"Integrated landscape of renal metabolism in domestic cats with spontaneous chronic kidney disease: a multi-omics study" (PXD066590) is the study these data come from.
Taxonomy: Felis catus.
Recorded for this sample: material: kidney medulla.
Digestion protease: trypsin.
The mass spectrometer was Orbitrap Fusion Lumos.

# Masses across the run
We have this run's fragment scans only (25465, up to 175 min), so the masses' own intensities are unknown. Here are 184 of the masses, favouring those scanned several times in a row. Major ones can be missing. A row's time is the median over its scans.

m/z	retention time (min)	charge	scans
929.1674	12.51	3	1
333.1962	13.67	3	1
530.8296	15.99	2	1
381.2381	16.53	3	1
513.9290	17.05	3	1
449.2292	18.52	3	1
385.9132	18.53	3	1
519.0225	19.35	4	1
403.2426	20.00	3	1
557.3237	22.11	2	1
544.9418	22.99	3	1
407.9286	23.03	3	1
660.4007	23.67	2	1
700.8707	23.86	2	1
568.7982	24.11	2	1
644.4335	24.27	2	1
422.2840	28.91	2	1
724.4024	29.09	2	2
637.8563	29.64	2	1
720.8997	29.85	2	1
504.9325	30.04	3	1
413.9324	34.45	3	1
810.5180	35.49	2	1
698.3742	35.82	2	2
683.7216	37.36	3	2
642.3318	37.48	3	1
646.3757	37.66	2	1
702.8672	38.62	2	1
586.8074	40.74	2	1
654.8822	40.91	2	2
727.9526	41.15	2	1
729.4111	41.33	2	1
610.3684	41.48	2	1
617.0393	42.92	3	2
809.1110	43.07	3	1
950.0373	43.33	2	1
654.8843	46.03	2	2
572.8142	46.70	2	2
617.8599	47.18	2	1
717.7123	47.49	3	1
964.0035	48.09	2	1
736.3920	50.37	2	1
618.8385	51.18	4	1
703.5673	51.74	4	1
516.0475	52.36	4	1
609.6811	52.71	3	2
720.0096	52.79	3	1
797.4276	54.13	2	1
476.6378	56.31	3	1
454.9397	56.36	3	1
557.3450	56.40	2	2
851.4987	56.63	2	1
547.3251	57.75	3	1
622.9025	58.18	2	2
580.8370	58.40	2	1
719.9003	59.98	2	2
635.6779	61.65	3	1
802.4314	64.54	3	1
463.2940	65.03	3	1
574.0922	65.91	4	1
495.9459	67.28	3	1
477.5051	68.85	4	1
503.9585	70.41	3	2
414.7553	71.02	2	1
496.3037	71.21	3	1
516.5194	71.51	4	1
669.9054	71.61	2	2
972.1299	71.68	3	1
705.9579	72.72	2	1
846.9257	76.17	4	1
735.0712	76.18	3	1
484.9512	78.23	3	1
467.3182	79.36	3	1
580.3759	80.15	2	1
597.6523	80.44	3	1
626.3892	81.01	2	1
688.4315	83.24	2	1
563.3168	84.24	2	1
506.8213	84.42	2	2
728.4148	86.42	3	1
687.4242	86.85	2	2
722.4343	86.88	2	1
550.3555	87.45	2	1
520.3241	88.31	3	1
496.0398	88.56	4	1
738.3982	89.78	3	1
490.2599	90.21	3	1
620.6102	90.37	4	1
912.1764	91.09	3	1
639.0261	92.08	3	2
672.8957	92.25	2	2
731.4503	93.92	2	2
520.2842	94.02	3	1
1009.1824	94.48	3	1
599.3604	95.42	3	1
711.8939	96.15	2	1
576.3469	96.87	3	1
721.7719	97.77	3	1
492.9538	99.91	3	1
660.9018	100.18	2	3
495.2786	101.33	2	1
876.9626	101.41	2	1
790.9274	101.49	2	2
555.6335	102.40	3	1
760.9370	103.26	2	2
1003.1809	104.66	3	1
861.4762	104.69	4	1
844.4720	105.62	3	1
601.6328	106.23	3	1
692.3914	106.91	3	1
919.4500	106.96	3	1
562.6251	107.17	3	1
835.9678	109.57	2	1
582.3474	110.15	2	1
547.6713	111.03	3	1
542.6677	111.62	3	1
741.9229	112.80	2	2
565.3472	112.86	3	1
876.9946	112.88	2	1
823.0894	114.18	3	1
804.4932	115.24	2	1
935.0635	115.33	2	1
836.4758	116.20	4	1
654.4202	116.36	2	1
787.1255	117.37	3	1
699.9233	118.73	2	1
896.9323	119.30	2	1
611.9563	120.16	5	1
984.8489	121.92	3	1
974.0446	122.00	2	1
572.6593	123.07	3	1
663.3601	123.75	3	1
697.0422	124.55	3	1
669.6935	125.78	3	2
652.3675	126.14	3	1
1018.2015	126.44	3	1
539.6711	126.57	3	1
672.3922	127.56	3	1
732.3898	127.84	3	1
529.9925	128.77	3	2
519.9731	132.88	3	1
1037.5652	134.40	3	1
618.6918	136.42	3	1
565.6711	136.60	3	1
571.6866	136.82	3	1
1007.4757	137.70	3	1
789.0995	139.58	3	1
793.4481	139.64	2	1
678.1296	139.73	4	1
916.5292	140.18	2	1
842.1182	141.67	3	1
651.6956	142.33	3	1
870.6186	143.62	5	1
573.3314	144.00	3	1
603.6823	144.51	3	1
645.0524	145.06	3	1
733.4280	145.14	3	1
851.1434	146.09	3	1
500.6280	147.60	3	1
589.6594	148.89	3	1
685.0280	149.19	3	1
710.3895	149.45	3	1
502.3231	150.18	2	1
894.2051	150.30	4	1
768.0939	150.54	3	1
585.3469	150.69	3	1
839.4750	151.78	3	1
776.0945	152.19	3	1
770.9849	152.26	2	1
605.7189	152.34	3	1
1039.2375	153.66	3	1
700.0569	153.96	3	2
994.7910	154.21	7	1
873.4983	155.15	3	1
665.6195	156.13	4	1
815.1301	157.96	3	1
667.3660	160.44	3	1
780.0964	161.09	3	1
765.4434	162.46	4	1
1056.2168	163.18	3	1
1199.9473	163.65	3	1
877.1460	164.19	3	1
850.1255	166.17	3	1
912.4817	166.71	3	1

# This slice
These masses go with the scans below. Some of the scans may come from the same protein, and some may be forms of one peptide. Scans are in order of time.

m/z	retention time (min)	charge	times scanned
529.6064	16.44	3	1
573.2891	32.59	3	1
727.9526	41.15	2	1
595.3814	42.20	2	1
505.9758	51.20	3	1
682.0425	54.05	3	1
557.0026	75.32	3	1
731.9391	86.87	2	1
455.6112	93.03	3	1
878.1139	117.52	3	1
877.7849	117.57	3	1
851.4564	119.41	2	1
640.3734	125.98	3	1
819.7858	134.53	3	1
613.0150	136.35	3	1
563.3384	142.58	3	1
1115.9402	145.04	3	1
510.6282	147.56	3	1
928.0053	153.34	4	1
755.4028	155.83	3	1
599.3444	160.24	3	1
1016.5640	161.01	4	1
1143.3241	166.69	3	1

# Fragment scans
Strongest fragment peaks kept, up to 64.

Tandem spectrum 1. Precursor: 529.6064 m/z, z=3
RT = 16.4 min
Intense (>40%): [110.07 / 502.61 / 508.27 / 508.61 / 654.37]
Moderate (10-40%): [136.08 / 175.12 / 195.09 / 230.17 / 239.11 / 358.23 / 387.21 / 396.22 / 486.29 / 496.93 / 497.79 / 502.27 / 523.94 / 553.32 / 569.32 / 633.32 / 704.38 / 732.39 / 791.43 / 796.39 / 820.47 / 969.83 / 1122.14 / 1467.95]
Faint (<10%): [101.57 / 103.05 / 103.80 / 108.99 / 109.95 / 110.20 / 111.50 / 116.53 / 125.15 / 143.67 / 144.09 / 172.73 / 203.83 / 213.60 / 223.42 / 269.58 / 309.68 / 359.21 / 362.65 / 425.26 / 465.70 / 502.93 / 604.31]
Rank 1: [TMT6plex]-QGAM[Oxidation]YHTQHLR
How sure: firm
Peak identities: Imm-H = 110.07; Imm-Y = 136.08; y1 = 175.12; whole tag = 230.17; b1 = 358.23; y6-H2O++ = 387.21; y6++ = 396.22; y3 = 425.26; b3 = 486.29; precursor-CH4SO+++ = 508.27; precursor-NH3+++ = 523.94; y4 = 553.32; b4-CH4SO = 569.32; b4 = 633.32; y5 = 654.37; b5-CH4SO = 732.39; y6 = 791.43; b5 = 796.39

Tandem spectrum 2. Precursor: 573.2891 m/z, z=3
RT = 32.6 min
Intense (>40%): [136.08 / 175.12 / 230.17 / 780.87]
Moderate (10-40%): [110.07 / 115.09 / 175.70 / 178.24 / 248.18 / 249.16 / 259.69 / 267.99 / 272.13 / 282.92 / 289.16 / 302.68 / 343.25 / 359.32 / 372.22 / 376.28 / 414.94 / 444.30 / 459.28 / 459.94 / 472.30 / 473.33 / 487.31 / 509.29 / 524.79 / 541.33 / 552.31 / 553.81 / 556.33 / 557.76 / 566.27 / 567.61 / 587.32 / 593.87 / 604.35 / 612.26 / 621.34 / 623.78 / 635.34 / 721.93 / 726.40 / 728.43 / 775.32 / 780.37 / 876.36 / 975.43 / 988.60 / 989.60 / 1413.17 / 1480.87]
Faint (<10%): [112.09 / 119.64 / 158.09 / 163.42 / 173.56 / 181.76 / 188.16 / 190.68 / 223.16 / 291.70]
Rank 1: [TMT6plex]-LEDRVTYYC[Carbamidomethyl]NR
How sure: firm
Peak identities: Imm-R-NH3 = 112.09; Imm-Y = 136.08; y1-NH3 = 158.09; y1 = 175.12; whole tag = 230.17; y2-NH3 = 272.13; y2 = 289.16; b1 = 343.25; b4++ = 372.22; a2 = 444.30; b2 = 472.30; b7++ = 553.81; y8-NH3++ = 557.76; y8++ = 566.27; precursor-NH3+++ = 567.61; b3 = 587.32; y4 = 612.26; y9++ = 623.78; b8++ = 635.34; b4-NH3 = 726.40; y5 = 775.32; y6 = 876.36; y7 = 975.43

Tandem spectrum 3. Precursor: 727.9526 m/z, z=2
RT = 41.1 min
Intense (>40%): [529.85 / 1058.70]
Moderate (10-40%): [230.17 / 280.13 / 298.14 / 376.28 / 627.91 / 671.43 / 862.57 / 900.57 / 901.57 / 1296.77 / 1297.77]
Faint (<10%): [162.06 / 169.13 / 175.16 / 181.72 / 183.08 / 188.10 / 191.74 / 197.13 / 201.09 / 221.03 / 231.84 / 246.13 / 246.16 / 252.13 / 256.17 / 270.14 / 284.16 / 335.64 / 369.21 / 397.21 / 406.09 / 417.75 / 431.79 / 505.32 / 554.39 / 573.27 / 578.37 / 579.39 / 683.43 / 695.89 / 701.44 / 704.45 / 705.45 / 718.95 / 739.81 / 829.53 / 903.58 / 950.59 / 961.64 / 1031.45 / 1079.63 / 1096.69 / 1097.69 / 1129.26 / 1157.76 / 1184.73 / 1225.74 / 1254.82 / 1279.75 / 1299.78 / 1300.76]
Rank 1: [Acetyl]-ASPVPVK[TMT6plex]EK[TMT6plex]
How sure: firm
Peak identities: internal-PV-CO = 169.13; b2-H2O = 183.08; internal-PV = 197.13; b2 = 201.09; whole tag = 230.17; a3 = 270.14; b3-H2O = 280.13; internal-SPV = 284.16; b3 = 298.14; a4 = 369.21; y1 = 376.28; b4 = 397.21; y2 = 505.32; y5++ = 529.85; internal-PVK[TMT6plex] = 554.39; y6++ = 579.39; y7++ = 627.91; y8++ = 671.43; internal-PVK[TMT6plex]E = 683.43; precursor-H2O++ = 718.95; y3 = 862.57; b7 = 950.59; y4 = 961.64; y5 = 1058.70; b8 = 1079.63; y6 = 1157.76; y7 = 1254.82

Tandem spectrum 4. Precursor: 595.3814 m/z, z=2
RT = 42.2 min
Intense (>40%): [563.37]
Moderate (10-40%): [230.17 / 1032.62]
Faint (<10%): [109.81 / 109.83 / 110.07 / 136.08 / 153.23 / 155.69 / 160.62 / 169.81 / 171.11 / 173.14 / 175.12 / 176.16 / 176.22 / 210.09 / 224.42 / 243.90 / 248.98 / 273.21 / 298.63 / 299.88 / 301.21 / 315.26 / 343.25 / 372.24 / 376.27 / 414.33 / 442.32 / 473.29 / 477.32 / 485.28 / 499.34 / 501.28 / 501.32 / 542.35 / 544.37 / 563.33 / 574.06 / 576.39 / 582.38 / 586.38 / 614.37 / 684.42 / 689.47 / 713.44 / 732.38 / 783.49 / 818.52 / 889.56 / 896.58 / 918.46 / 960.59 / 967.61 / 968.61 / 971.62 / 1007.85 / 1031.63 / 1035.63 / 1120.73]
Rank 1: [TMT6plex]-AAELVTK[TMT6plex]
How sure: firm
Peak identities: whole tag = 230.17; a1 = 273.21; b1 = 301.21; b2 = 372.24; y1 = 376.27; a3 = 473.29; y2 = 477.32; b3 = 501.28; y3 = 576.39; precursor-H2O++ = 586.38; b4 = 614.37; y4 = 689.47; b5 = 713.44; y5 = 818.52; y6 = 889.56

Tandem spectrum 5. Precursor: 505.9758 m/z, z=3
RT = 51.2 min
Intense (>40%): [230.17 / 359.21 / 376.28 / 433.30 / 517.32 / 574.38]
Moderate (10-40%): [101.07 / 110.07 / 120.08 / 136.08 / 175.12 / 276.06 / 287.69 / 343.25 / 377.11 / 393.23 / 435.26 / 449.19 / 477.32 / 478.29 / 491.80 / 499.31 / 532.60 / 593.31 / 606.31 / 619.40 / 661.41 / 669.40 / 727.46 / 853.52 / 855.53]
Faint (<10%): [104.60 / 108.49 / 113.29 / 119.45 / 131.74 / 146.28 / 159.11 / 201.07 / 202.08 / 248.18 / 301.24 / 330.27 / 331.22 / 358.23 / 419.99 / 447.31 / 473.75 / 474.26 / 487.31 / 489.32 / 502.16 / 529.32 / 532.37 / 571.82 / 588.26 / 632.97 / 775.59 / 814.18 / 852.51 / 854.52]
Rank 1: [TMT6plex]-VTSPLQSPTK[TMT6plex]
How sure: firm
Peak identities: Imm-Q = 101.07; whole tag = 230.17; y3++ = 287.69; a1 = 301.24; y1 = 376.28; y2 = 477.32; a3 = 489.32; b3-H2O = 499.31; b3 = 517.32; y3 = 574.38; y4 = 661.41; b5 = 727.46

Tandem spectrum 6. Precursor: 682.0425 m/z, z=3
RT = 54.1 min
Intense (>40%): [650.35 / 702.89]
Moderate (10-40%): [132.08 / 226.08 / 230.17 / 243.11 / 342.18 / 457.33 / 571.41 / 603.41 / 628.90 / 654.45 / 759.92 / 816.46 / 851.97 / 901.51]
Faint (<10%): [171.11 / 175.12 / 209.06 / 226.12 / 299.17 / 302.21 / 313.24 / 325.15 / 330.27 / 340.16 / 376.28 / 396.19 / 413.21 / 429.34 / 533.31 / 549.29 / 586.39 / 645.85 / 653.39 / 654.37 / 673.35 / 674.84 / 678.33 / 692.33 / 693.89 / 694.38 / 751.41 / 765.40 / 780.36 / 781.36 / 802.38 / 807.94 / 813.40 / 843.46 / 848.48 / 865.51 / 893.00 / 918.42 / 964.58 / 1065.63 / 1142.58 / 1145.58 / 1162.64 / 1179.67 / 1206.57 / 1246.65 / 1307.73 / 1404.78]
Rank 1: NQVALNPQNTVFDAK[TMT6plex]R
How sure: firm
Peak identities: internal-VA = 171.11; y1 = 175.12; b2-NH3 = 226.08; internal-PQ = 226.12; whole tag = 230.17; b2 = 243.11; internal-QVA = 299.17; y3++ = 302.21; b3-NH3 = 325.15; internal-NPQ = 340.16; b3 = 342.18; b4-NH3 = 396.19; b4 = 413.21; y7++ = 533.31; y3-NH3 = 586.39; y3 = 603.41; y9-NH3++ = 645.85; y9++ = 654.37; y10-H2O++ = 693.89; y10-NH3++ = 694.38; y10++ = 702.89; y11-NH3++ = 751.41; y11++ = 759.92; y12-NH3++ = 807.94; y12++ = 816.46; y13-NH3++ = 843.46; y5-NH3 = 848.48; y13++ = 851.97; y5 = 865.51; y14-NH3++ = 893.00; y14++ = 901.51; y6 = 964.58; y7 = 1065.63; y8-NH3 = 1162.64; y8 = 1179.67; y9 = 1307.73; y10 = 1404.78

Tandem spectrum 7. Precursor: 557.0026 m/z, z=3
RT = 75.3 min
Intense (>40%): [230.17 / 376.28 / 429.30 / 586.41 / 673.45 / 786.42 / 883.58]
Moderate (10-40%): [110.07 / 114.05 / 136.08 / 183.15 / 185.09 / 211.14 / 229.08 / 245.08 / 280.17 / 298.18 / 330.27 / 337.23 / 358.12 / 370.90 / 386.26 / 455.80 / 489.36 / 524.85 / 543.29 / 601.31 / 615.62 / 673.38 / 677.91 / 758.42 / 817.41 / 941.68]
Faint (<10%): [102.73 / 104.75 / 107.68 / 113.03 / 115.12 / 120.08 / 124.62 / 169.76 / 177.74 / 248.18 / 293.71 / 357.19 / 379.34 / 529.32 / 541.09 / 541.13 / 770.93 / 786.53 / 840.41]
Rank 1: [Acetyl]-ADEAK[TMT6plex]PISPLK[TMT6plex]
How sure: firm
Peak identities: b1 = 114.05; internal-PI-CO = 183.15; internal-SP = 185.09; internal-PI = 211.14; b2 = 229.08; whole tag = 230.17; internal-DE = 245.08; internal-PIS-H2O = 280.17; y3++ = 293.71; internal-PIS = 298.18; y4++ = 337.23; b3 = 358.12; y1 = 376.28; internal-AK[TMT6plex] = 429.30; y2 = 489.36; y3 = 586.41; y4 = 673.45; a5 = 758.42; b5 = 786.42; y5 = 786.53; y6 = 883.58

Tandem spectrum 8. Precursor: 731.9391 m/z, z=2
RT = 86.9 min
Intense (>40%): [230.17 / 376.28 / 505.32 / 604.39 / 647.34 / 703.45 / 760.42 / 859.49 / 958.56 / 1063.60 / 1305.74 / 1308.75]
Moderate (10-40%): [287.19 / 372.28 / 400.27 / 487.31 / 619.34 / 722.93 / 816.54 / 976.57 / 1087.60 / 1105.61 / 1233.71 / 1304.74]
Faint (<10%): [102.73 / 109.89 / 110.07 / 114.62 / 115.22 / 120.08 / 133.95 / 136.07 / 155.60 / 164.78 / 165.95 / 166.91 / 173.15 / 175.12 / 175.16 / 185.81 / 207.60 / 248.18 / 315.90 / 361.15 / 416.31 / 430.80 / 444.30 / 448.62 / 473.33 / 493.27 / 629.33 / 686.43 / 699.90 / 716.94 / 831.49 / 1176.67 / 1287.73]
Rank 1: [TMT6plex]-GISC[Carbamidomethyl]IVVEK[TMT6plex]
How sure: firm
Peak identities: whole tag = 230.17; b1 = 287.19; internal-ISC[Carbamidomethyl] = 361.15; a2 = 372.28; y1 = 376.28; b2 = 400.27; b3 = 487.31; y2 = 505.32; y3 = 604.39; a4 = 619.34; b4-H2O = 629.33; b4 = 647.34; y4-NH3 = 686.43; y4 = 703.45; precursor-H2O++ = 722.93; b5 = 760.42; y5 = 816.54; a6 = 831.49; b6 = 859.49; b7 = 958.56; y6 = 976.57; y7 = 1063.60; b8 = 1087.60

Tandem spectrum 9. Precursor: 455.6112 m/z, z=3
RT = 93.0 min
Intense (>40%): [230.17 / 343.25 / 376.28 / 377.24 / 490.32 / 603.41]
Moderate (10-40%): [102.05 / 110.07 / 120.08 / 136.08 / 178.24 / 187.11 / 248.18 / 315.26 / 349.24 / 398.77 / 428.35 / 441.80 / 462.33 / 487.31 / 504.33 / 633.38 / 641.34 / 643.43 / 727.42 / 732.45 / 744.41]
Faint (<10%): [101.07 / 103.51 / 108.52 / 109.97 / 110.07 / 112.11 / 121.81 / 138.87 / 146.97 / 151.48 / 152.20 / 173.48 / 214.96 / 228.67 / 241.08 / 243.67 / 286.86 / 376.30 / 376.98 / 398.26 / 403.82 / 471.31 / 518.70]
Rank 1: [TMT6plex]-IFELEQK[TMT6plex]
How sure: fair
Other contenders: [TMT6plex]-IFLEEQK[TMT6plex] [speculative]
Peak identities, taking the likeliest candidate: Imm-Q = 101.07; Imm-E = 102.05; Imm-F = 120.08; whole tag = 230.17; a1 = 315.26; b1 = 343.25; y1 = 376.28; a2 = 462.33; y2-NH3 = 487.31; b2 = 490.32; y2 = 504.33; y3 = 633.38; b4 = 732.45

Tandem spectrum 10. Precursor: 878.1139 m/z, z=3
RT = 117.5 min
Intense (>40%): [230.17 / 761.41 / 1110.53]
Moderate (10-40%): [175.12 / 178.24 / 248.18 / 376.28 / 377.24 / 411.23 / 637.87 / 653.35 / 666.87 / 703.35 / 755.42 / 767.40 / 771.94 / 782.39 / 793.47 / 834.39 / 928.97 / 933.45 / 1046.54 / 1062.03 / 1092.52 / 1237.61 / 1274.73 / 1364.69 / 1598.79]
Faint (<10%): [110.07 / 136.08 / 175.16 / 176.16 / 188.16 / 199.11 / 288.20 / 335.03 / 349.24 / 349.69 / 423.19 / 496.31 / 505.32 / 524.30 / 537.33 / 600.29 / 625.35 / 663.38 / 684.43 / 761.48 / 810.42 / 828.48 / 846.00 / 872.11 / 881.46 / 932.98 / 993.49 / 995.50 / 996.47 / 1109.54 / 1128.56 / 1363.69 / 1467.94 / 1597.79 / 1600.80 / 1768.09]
Rank 1: [TMT6plex]-FFEEVNDPAK[TMT6plex]NDMMEK[TMT6plex] via the M+1 peak
How sure: good
Peak identities: whole tag = 230.17; a1 = 349.24; y1 = 376.28; b1 = 377.24; a2 = 496.31; y2 = 505.32; b2 = 524.30; a3 = 625.35; b3 = 653.35; internal-PAK[TMT6plex]ND = 755.42; y9++ = 761.41; y4 = 767.40; b4 = 782.39; y10-NH3++ = 810.42; precursor-NH3+++ = 872.11; b5 = 881.46; b12++ = 932.98; b6 = 995.50; y6 = 996.47; b7-H2O = 1092.52; b7 = 1110.53

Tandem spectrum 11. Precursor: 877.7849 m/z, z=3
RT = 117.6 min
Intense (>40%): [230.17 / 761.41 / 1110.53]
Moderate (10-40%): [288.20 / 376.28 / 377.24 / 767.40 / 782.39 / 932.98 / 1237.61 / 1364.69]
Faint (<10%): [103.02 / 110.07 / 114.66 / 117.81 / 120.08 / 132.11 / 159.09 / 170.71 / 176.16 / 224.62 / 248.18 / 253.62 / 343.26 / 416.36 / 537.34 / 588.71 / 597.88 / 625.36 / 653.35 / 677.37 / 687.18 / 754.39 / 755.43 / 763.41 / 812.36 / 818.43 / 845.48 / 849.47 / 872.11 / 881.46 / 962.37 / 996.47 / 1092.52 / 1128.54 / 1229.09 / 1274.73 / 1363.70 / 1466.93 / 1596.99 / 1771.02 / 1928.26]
Rank 1: [TMT6plex]-FFEEVNDPAK[TMT6plex]NDMMEK[TMT6plex]
How sure: firm
Peak identities: Imm-F = 120.08; whole tag = 230.17; y1 = 376.28; b1 = 377.24; a3 = 625.36; b3 = 653.35; y7++ = 677.37; a4 = 754.39; internal-PAK[TMT6plex]ND = 755.43; y9++ = 761.41; y4 = 767.40; b4 = 782.39; precursor-NH3+++ = 872.11; b5 = 881.46; b12++ = 932.98; y6 = 996.47; b7-H2O = 1092.52; b7 = 1110.53; b15++ = 1128.54

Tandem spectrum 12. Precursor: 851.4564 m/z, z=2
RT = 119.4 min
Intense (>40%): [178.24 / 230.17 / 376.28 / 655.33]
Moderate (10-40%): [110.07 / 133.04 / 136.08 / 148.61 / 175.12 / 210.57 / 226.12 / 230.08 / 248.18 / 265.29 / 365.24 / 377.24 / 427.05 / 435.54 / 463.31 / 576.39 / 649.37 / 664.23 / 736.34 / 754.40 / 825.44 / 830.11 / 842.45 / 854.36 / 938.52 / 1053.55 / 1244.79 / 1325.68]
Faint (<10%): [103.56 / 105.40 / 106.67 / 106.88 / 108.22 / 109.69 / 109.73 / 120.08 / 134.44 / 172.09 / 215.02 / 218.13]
Rank 1: [TMT6plex]-FYDVALDTGDK[TMT6plex]
How sure: firm
Peak identities: Imm-F = 120.08; Imm-Y = 136.08; whole tag = 230.17; y1 = 376.28; b1 = 377.24; y4 = 649.37; b3 = 655.33; b4 = 754.40; b5 = 825.44; precursor-H2O++ = 842.45; b6 = 938.52; b7 = 1053.55; y10 = 1325.68

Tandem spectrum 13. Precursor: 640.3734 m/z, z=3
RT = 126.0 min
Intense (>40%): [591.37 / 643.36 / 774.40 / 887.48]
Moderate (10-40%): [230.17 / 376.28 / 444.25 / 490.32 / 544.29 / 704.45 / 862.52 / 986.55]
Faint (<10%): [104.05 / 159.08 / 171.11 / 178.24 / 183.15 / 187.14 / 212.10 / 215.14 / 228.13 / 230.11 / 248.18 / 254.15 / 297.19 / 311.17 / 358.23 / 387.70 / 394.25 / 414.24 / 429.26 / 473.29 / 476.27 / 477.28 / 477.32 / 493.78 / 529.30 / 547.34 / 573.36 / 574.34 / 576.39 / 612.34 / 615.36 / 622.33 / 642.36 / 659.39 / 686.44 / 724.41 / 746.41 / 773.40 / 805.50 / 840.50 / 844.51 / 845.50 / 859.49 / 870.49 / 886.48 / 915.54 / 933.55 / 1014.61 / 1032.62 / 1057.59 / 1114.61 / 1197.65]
Rank 1: [TMT6plex]-QADVMIVAGTLTNK[TMT6plex]
How sure: firm
Peak identities: Imm-M = 104.05; internal-GT = 159.08; internal-VA = 171.11; internal-TL-CO = 187.14; internal-AGT-H2O = 212.10; internal-TL = 215.14; internal-VAG = 228.13; internal-AGT = 230.11; whole tag = 230.17; b1 = 358.23; y1 = 376.28; y5-H2O++ = 394.25; b2 = 429.26; y2-NH3 = 473.29; y2 = 490.32; b3 = 544.29; y9++ = 573.36; y3-NH3 = 574.34; y3 = 591.37; a4 = 615.36; b4 = 643.36; y4-H2O = 686.44; y4 = 704.45; a5 = 746.41; b5 = 774.40; y5 = 805.50; y6-H2O = 844.51; y6-NH3 = 845.50; a6 = 859.49; y6 = 862.52; b6 = 887.48; y7-H2O = 915.54; y7 = 933.55; b7 = 986.55; y8-H2O = 1014.61; y8 = 1032.62; b8 = 1057.59; b9 = 1114.61; b10-H2O = 1197.65

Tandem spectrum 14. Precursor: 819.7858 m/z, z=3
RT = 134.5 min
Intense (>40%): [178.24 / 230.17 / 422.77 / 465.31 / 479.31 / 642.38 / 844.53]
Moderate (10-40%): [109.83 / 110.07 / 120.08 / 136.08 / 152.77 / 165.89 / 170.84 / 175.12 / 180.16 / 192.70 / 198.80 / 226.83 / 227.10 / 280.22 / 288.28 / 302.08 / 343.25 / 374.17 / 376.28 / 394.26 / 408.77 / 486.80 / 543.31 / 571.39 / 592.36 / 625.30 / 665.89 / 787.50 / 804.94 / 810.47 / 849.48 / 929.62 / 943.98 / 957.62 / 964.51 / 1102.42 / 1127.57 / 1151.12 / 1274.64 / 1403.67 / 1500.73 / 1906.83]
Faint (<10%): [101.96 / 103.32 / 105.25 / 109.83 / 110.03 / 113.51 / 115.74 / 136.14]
Rank 1: [TMT6plex]-K[TMT6plex]AEGIPEFYDYDVALIR
How sure: firm
Peak identities: Imm-F = 120.08; Imm-Y = 136.08; y1 = 175.12; internal-PE = 227.10; whole tag = 230.17; internal-PEF = 374.17; b3++ = 394.26; b4++ = 422.77; b5++ = 479.31; y5 = 571.39; b7++ = 592.36; b8++ = 665.89; b3 = 787.50; b10++ = 804.94; b4 = 844.53; y7 = 849.48; a5 = 929.62; b12++ = 943.98; b5 = 957.62; y8 = 964.51; y9 = 1127.57; y10 = 1274.64; y11 = 1403.67; y12 = 1500.73

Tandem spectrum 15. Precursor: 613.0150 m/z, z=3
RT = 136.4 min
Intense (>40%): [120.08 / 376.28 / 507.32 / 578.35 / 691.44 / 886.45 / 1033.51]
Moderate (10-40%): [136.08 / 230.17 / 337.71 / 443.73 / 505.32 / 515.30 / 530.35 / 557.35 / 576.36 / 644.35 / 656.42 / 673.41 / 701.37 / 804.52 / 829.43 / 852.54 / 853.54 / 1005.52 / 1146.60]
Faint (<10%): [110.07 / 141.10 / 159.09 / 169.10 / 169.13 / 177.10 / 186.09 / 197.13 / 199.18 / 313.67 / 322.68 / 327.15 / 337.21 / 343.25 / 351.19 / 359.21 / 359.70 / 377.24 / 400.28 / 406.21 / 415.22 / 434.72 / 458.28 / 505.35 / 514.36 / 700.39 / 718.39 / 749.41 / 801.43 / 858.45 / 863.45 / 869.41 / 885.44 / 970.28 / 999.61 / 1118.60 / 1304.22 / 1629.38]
Rank 1: [TMT6plex]-IGDEGQGFIIAMK[TMT6plex]
How sure: firm
Peak identities: Imm-F = 120.08; internal-GQ = 186.09; whole tag = 230.17; y4-NH3++ = 337.71; b1 = 343.25; y1 = 376.28; b2 = 400.28; y2 = 507.32; b3 = 515.30; y3 = 578.35; b4 = 644.35; y4 = 691.44; b5 = 701.37; a6 = 801.43; y5 = 804.52; b6 = 829.43; b7-NH3 = 869.41; b7 = 886.45; a8 = 1005.52; b8 = 1033.51; a9 = 1118.60; b9 = 1146.60
Apparently also in the isolation window: [TMT6plex]-EVVVPVFYPAEK[TMT6plex], charge 3, m/z 612.36; its peaks: b2 = 458.28; y2 = 505.32; b3 = 557.35; y3 = 576.36; b4 = 656.42; y4 = 673.41; b6 = 852.54; b7 = 999.61

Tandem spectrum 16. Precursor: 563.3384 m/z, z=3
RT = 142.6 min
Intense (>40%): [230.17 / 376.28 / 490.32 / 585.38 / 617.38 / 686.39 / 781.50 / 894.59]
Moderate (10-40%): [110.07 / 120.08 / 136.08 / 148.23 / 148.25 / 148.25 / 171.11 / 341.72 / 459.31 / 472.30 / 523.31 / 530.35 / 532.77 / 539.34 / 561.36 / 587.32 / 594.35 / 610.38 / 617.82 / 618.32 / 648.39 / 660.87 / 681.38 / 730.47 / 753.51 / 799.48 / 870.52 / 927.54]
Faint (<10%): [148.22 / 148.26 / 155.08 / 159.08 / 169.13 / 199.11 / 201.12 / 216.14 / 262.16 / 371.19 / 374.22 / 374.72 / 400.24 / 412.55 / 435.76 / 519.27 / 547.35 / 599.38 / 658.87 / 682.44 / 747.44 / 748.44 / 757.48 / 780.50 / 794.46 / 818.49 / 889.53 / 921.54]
Rank 1: [TMT6plex]-IEDVIAGLSANK[TMT6plex]
How sure: firm
Peak identities: whole tag = 230.17; y1 = 376.28; b2 = 472.30; y2 = 490.32; y3 = 561.36; b3 = 587.32; y4 = 648.39; b4 = 686.39; b5 = 799.48; y6 = 818.49; b6 = 870.52; y7 = 889.53; b7 = 927.54

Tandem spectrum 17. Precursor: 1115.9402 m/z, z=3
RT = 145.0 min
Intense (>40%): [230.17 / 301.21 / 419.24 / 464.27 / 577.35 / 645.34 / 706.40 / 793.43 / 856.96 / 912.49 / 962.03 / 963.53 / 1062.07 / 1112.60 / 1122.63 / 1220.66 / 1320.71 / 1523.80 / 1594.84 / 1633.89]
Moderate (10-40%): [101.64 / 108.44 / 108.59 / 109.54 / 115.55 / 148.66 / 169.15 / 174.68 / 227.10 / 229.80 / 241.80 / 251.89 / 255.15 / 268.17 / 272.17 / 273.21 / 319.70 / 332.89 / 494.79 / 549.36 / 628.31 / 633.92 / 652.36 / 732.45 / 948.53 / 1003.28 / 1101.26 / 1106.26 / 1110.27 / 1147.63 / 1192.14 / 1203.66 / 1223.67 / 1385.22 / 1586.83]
Rank 1: [TMT6plex]-AYLESLGPSRPSPQPLAETPIPGLPEFPR
How sure: firm
Peak identities: internal-PE = 227.10; whole tag = 230.17; y2-NH3 = 255.15; internal-LGP = 268.17; y2 = 272.17; a1 = 273.21; b1 = 301.21; y3 = 419.24; b2 = 464.27; a3 = 549.36; b3 = 577.35; y5-NH3 = 628.31; y5 = 645.34; b10++ = 652.36; b4 = 706.40; b5 = 793.43; b14++ = 856.96; y8 = 912.49; b16++ = 962.03; b7 = 963.53; b18++ = 1062.07; precursor-NH3+++ = 1110.27; b19++ = 1112.60; y10 = 1122.63; b9 = 1147.63; y22++ = 1192.14; y23++ = 1220.66; y11 = 1223.67; y25++ = 1320.71; y26++ = 1385.22; y15 = 1633.89

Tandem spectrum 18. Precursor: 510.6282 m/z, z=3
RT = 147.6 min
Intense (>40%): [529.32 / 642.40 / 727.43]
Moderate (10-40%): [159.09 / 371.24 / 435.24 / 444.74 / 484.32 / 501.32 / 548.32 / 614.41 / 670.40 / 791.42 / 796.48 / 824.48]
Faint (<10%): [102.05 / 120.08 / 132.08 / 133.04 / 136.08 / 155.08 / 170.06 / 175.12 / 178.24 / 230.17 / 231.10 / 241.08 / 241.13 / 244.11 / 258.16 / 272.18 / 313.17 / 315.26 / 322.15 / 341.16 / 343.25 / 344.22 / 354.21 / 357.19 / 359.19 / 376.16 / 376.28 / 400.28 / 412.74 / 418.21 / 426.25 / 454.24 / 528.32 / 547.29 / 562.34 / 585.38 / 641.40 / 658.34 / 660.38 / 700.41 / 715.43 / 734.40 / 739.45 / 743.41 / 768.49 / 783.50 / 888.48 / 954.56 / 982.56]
Rank 1: [TMT6plex]-LGELPGWILM[Oxidation]R
How sure: firm
Peak identities: Imm-E = 102.05; internal-PG = 155.08; Imm-W = 159.09; y1 = 175.12; whole tag = 230.17; internal-GW = 244.11; y2-CH4SO = 258.16; a1 = 315.26; y2 = 322.15; internal-PGW = 341.16; b1 = 343.25; internal-GWI = 357.19; y5-NH3++ = 359.19; y3-CH4SO = 371.24; b2 = 400.28; y7-CH4SO++ = 412.74; y3-NH3 = 418.21; y3 = 435.24; y7++ = 444.74; internal-LPGW = 454.24; y4-CH4SO = 484.32; a3 = 501.32; b3 = 529.32; y4 = 548.32; a4 = 614.41; b4 = 642.40; y5-CH4SO = 670.40; y6-CH4SO = 727.43; y5 = 734.40; b5 = 739.45; a6 = 768.49; y6 = 791.42; b6 = 796.48; y7-CH4SO = 824.48; y7 = 888.48; a7 = 954.56; b7 = 982.56

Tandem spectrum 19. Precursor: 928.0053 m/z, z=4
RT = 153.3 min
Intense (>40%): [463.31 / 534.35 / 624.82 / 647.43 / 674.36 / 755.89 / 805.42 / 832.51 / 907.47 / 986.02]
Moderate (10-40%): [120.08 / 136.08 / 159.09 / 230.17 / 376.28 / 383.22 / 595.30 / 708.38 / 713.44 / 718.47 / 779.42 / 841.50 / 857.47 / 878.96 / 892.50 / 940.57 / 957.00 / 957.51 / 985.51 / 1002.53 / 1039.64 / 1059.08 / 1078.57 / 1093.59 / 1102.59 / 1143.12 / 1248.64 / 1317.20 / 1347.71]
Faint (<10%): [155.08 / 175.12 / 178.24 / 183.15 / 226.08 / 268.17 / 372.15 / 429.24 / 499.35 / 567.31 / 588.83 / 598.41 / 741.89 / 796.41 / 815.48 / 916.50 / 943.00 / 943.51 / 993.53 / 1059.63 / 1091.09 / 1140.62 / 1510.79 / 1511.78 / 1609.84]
Rank 1: [TMT6plex]-NLREDYLDVYVFGVGPLVNQENINALASK[TMT6plex]
How sure: firm
Peak identities: Imm-F = 120.08; Imm-Y = 136.08; internal-GP = 155.08; whole tag = 230.17; internal-GPL = 268.17; internal-NQE = 372.15; y1 = 376.28; b5++ = 429.24; y2 = 463.31; y3 = 534.35; b7++ = 567.31; b8++ = 624.82; y4 = 647.43; b9++ = 674.36; y5 = 718.47; b10++ = 755.89; b11++ = 805.42; y6-NH3 = 815.48; y6 = 832.51; b5 = 857.47; b12++ = 878.96; b13++ = 907.47; b14++ = 957.00; b14++ iso1 = 957.51; b15++ = 985.51; b15++ iso1 = 986.02; y8 = 1059.63; b8 = 1248.64; b9 = 1347.71; b10 = 1510.79; b10 iso1 = 1511.78; b11 = 1609.84
Apparently also in the isolation window: [TMT6plex]-VGIVDQVVPEDQVHSTALSVMAQWLAIPDHAR, charge 4, m/z 928.49; its peaks: y1 = 175.12; y3 = 383.22; b3 = 499.35; y5 = 595.30; b4 = 598.41; y6 = 708.38; b5 = 713.44; y7 = 779.42; b6 = 841.50; y8 = 892.50; b7 = 940.57; b8 = 1039.64; y9 = 1078.57

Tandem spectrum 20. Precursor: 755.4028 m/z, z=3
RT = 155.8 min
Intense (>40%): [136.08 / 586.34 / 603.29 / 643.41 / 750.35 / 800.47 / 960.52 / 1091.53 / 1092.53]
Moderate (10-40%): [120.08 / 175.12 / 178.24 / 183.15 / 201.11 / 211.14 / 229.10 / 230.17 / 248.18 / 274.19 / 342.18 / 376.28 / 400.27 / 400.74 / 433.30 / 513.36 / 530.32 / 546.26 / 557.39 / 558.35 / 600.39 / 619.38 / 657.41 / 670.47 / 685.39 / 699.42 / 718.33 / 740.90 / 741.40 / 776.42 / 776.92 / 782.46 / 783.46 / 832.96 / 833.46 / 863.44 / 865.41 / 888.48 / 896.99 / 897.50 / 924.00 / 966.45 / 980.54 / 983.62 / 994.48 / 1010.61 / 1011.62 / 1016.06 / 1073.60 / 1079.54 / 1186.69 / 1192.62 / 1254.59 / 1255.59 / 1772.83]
Rank 1: [TMT6plex]-GLGELTPLYPMLFGGGQER
How sure: firm
Peak identities: Imm-F = 120.08; Imm-Y = 136.08; y1 = 175.12; whole tag = 230.17; internal-PML = 342.18; b2 = 400.27; y5 = 546.26; a4 = 558.35; b4 = 586.34; y6 = 603.29; b5 = 699.42; y7 = 750.35; b6-H2O = 782.46; b6 = 800.47; y8 = 863.44; y9 = 994.48; b8 = 1010.61; b8 iso1 = 1011.62; y10 = 1091.53; y10 iso1 = 1092.53; y11 = 1254.59; y11 iso1 = 1255.59

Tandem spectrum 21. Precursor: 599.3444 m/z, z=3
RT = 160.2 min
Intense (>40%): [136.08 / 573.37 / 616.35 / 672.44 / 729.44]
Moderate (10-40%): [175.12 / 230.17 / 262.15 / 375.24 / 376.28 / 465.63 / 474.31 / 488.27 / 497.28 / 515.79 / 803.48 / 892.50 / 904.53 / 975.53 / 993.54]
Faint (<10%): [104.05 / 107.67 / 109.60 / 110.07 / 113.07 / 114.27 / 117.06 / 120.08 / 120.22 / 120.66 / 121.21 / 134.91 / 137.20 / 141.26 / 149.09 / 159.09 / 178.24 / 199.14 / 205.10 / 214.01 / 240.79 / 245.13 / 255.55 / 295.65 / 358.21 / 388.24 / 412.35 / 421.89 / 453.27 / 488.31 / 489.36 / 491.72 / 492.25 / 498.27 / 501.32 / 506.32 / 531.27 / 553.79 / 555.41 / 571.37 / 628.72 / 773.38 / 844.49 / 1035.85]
Rank 1: [TMT6plex]-SAIDLYTMVVVLSR
How sure: firm
Peak identities: Imm-M = 104.05; Imm-Y = 136.08; y1 = 175.12; internal-VV = 199.14; whole tag = 230.17; y2-NH3 = 245.13; y2 = 262.15; y3-NH3 = 358.21; y3 = 375.24; b2 = 388.24; y4 = 474.31; b3 = 501.32; y5 = 573.37; b4 = 616.35; y6 = 672.44; b5 = 729.44; y7 = 803.48; b6 = 892.50; y8 = 904.53; b7-H2O = 975.53; b7 = 993.54

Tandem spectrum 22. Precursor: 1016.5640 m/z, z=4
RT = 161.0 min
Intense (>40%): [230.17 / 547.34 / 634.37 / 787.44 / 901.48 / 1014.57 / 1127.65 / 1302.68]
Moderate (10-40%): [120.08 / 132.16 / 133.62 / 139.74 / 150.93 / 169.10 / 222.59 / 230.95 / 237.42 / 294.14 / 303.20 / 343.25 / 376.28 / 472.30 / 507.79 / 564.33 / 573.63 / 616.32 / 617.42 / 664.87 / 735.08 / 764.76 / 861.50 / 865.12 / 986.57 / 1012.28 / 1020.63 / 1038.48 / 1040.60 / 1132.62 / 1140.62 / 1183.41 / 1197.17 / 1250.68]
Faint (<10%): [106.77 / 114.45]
Rank 1: [TMT6plex]-LELSDNIISGGLEVLAEK[TMT6plex]C[Carbamidomethyl]PNLTYLNLSGNK[TMT6plex] via the M+1 peak
How sure: good
Peak identities: whole tag = 230.17; b1 = 343.25; y1 = 376.28; b2 = 472.30; y3 = 547.34; y4 = 634.37; b5 = 787.44; y6 = 861.50; b6 = 901.48; a7 = 986.57; b7 = 1014.57; y14++ = 1040.60; b8 = 1127.65; y16++ = 1140.62; y17++ = 1197.17; b19++ = 1250.68

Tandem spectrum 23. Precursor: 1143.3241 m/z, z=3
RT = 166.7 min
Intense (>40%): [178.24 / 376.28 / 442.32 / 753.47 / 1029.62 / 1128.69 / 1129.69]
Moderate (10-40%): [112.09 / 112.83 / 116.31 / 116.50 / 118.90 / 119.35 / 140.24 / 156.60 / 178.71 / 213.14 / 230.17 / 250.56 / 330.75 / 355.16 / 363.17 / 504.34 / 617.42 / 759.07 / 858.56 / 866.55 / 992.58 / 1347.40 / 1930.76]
Rank 1: [TMT6plex]-IVPVDIYVPGC[Carbamidomethyl]PPTAEALLYGILQLQK[TMT6plex] via the M+2 peak
How sure: good
Peak identities: whole tag = 230.17; y1 = 376.28; b2 = 442.32; y2 = 504.34; y3 = 617.42; b5 = 753.47; y5 = 858.56; b6 = 866.55; y16++ = 992.58; b7 = 1029.62; b8 = 1128.69; b8 iso1 = 1129.69

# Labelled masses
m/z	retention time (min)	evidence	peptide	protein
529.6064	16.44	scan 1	[TMT6plex]-QGAM[Oxidation]YHTQHLR	TNS1
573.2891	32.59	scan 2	[TMT6plex]-LEDRVTYYC[Carbamidomethyl]NR	CFB
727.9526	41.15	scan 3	[Acetyl]-ASPVPVK[TMT6plex]EK[TMT6plex]	ATP5MF
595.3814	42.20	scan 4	[TMT6plex]-AAELVTK[TMT6plex]	SCLY
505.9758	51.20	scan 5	[TMT6plex]-VTSPLQSPTK[TMT6plex]	PLEKHA5
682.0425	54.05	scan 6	NQVALNPQNTVFDAK[TMT6plex]R	Heat shock protein family A (Hsp70) member 1B (A0ABI7Y0D6)
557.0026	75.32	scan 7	[Acetyl]-ADEAK[TMT6plex]PISPLK[TMT6plex]	SLC25A20
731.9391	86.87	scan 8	[TMT6plex]-GISC[Carbamidomethyl]IVVEK[TMT6plex]	ACAD8
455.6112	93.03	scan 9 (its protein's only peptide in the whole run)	[TMT6plex]-IFELEQK[TMT6plex] (uncertain)	OPTN, if the peptide is right (rests on one peptide)
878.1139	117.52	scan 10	[TMT6plex]-FFEEVNDPAK[TMT6plex]NDMMEK[TMT6plex] via the M+1 peak	ACADVL
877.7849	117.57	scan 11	[TMT6plex]-FFEEVNDPAK[TMT6plex]NDMMEK[TMT6plex]	ACADVL
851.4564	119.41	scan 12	[TMT6plex]-FYDVALDTGDK[TMT6plex]	CSAD
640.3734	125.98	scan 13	[TMT6plex]-QADVMIVAGTLTNK[TMT6plex]	NDUFS7
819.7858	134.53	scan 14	[TMT6plex]-K[TMT6plex]AEGIPEFYDYDVALIR	CFB
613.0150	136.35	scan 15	[TMT6plex]-IGDEGQGFIIAMK[TMT6plex]	ACAD8
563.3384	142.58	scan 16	[TMT6plex]-IEDVIAGLSANK[TMT6plex]	PLEKHA5
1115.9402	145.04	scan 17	[TMT6plex]-AYLESLGPSRPSPQPLAETPIPGLPEFPR	TNS1
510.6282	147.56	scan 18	[TMT6plex]-LGELPGWILM[Oxidation]R	ATP5MF
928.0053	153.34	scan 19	[TMT6plex]-NLREDYLDVYVFGVGPLVNQENINALASK[TMT6plex]	CFB
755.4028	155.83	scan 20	[TMT6plex]-GLGELTPLYPMLFGGGQER	SCLY
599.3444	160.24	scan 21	[TMT6plex]-SAIDLYTMVVVLSR	ACADVL
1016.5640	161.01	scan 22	[TMT6plex]-LELSDNIISGGLEVLAEK[TMT6plex]C[Carbamidomethyl]PNLTYLNLSGNK[TMT6plex] via the M+1 peak	ANP32E
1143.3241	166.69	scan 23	[TMT6plex]-IVPVDIYVPGC[Carbamidomethyl]PPTAEALLYGILQLQK[TMT6plex] via the M+2 peak	NDUFS7

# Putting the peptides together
- Scans 1 and 17: 2 peptides of Tensin 1 (TNS1, A0ABI7Y9K7). These scans cover residues 600-610 and 823-851 of its 1901 residues.
- Scans 2, 14 and 19: 3 peptides of Complement factor B (CFB, A0ABI7YSR0). These scans cover residues 183-193, 417-445 and 565-581 of its 767 residues.
- Scans 3 and 18: 2 peptides of ATP synthase F(0) complex subunit f, mitochondrial (ATP5MF, A0ABI7WET9). These scans cover residues 50-58 and 65-75 of its 136 residues.
- Scans 4 and 20: 2 peptides of Selenocysteine lyase (SCLY, A0ABI7X0A7). These scans cover residues 263-281 and 299-305 of its 442 residues.
- Scans 5 and 16: 2 peptides of Pleckstrin homology domain containing A7 (PLEKHA5, A0ABI7XND1). These scans cover residues 862-873 and 948-957 of its 1344 residues.
- Scans 8 and 15: 2 peptides of Acyl-CoA dehydrogenase family member 8 (ACAD8, A0ABI7XAX1). These scans cover residues 214-222 and 259-271 of its 415 residues.
- Scans 10, 11 and 21: 2 peptides of Very long-chain specific acyl-CoA dehydrogenase, mitochondrial (ACADVL, A0ABI7XMS7). These scans cover residues 112-127 and 571-584 of its 655 residues.
- Scans 13 and 23: 2 peptides of NADH dehydrogenase [ubiquinone] iron-sulfur protein 7, mitochondrial (NDUFS7, A0ABI8A0B3). These scans cover residues 119-132 and 176-202 of its 349 residues.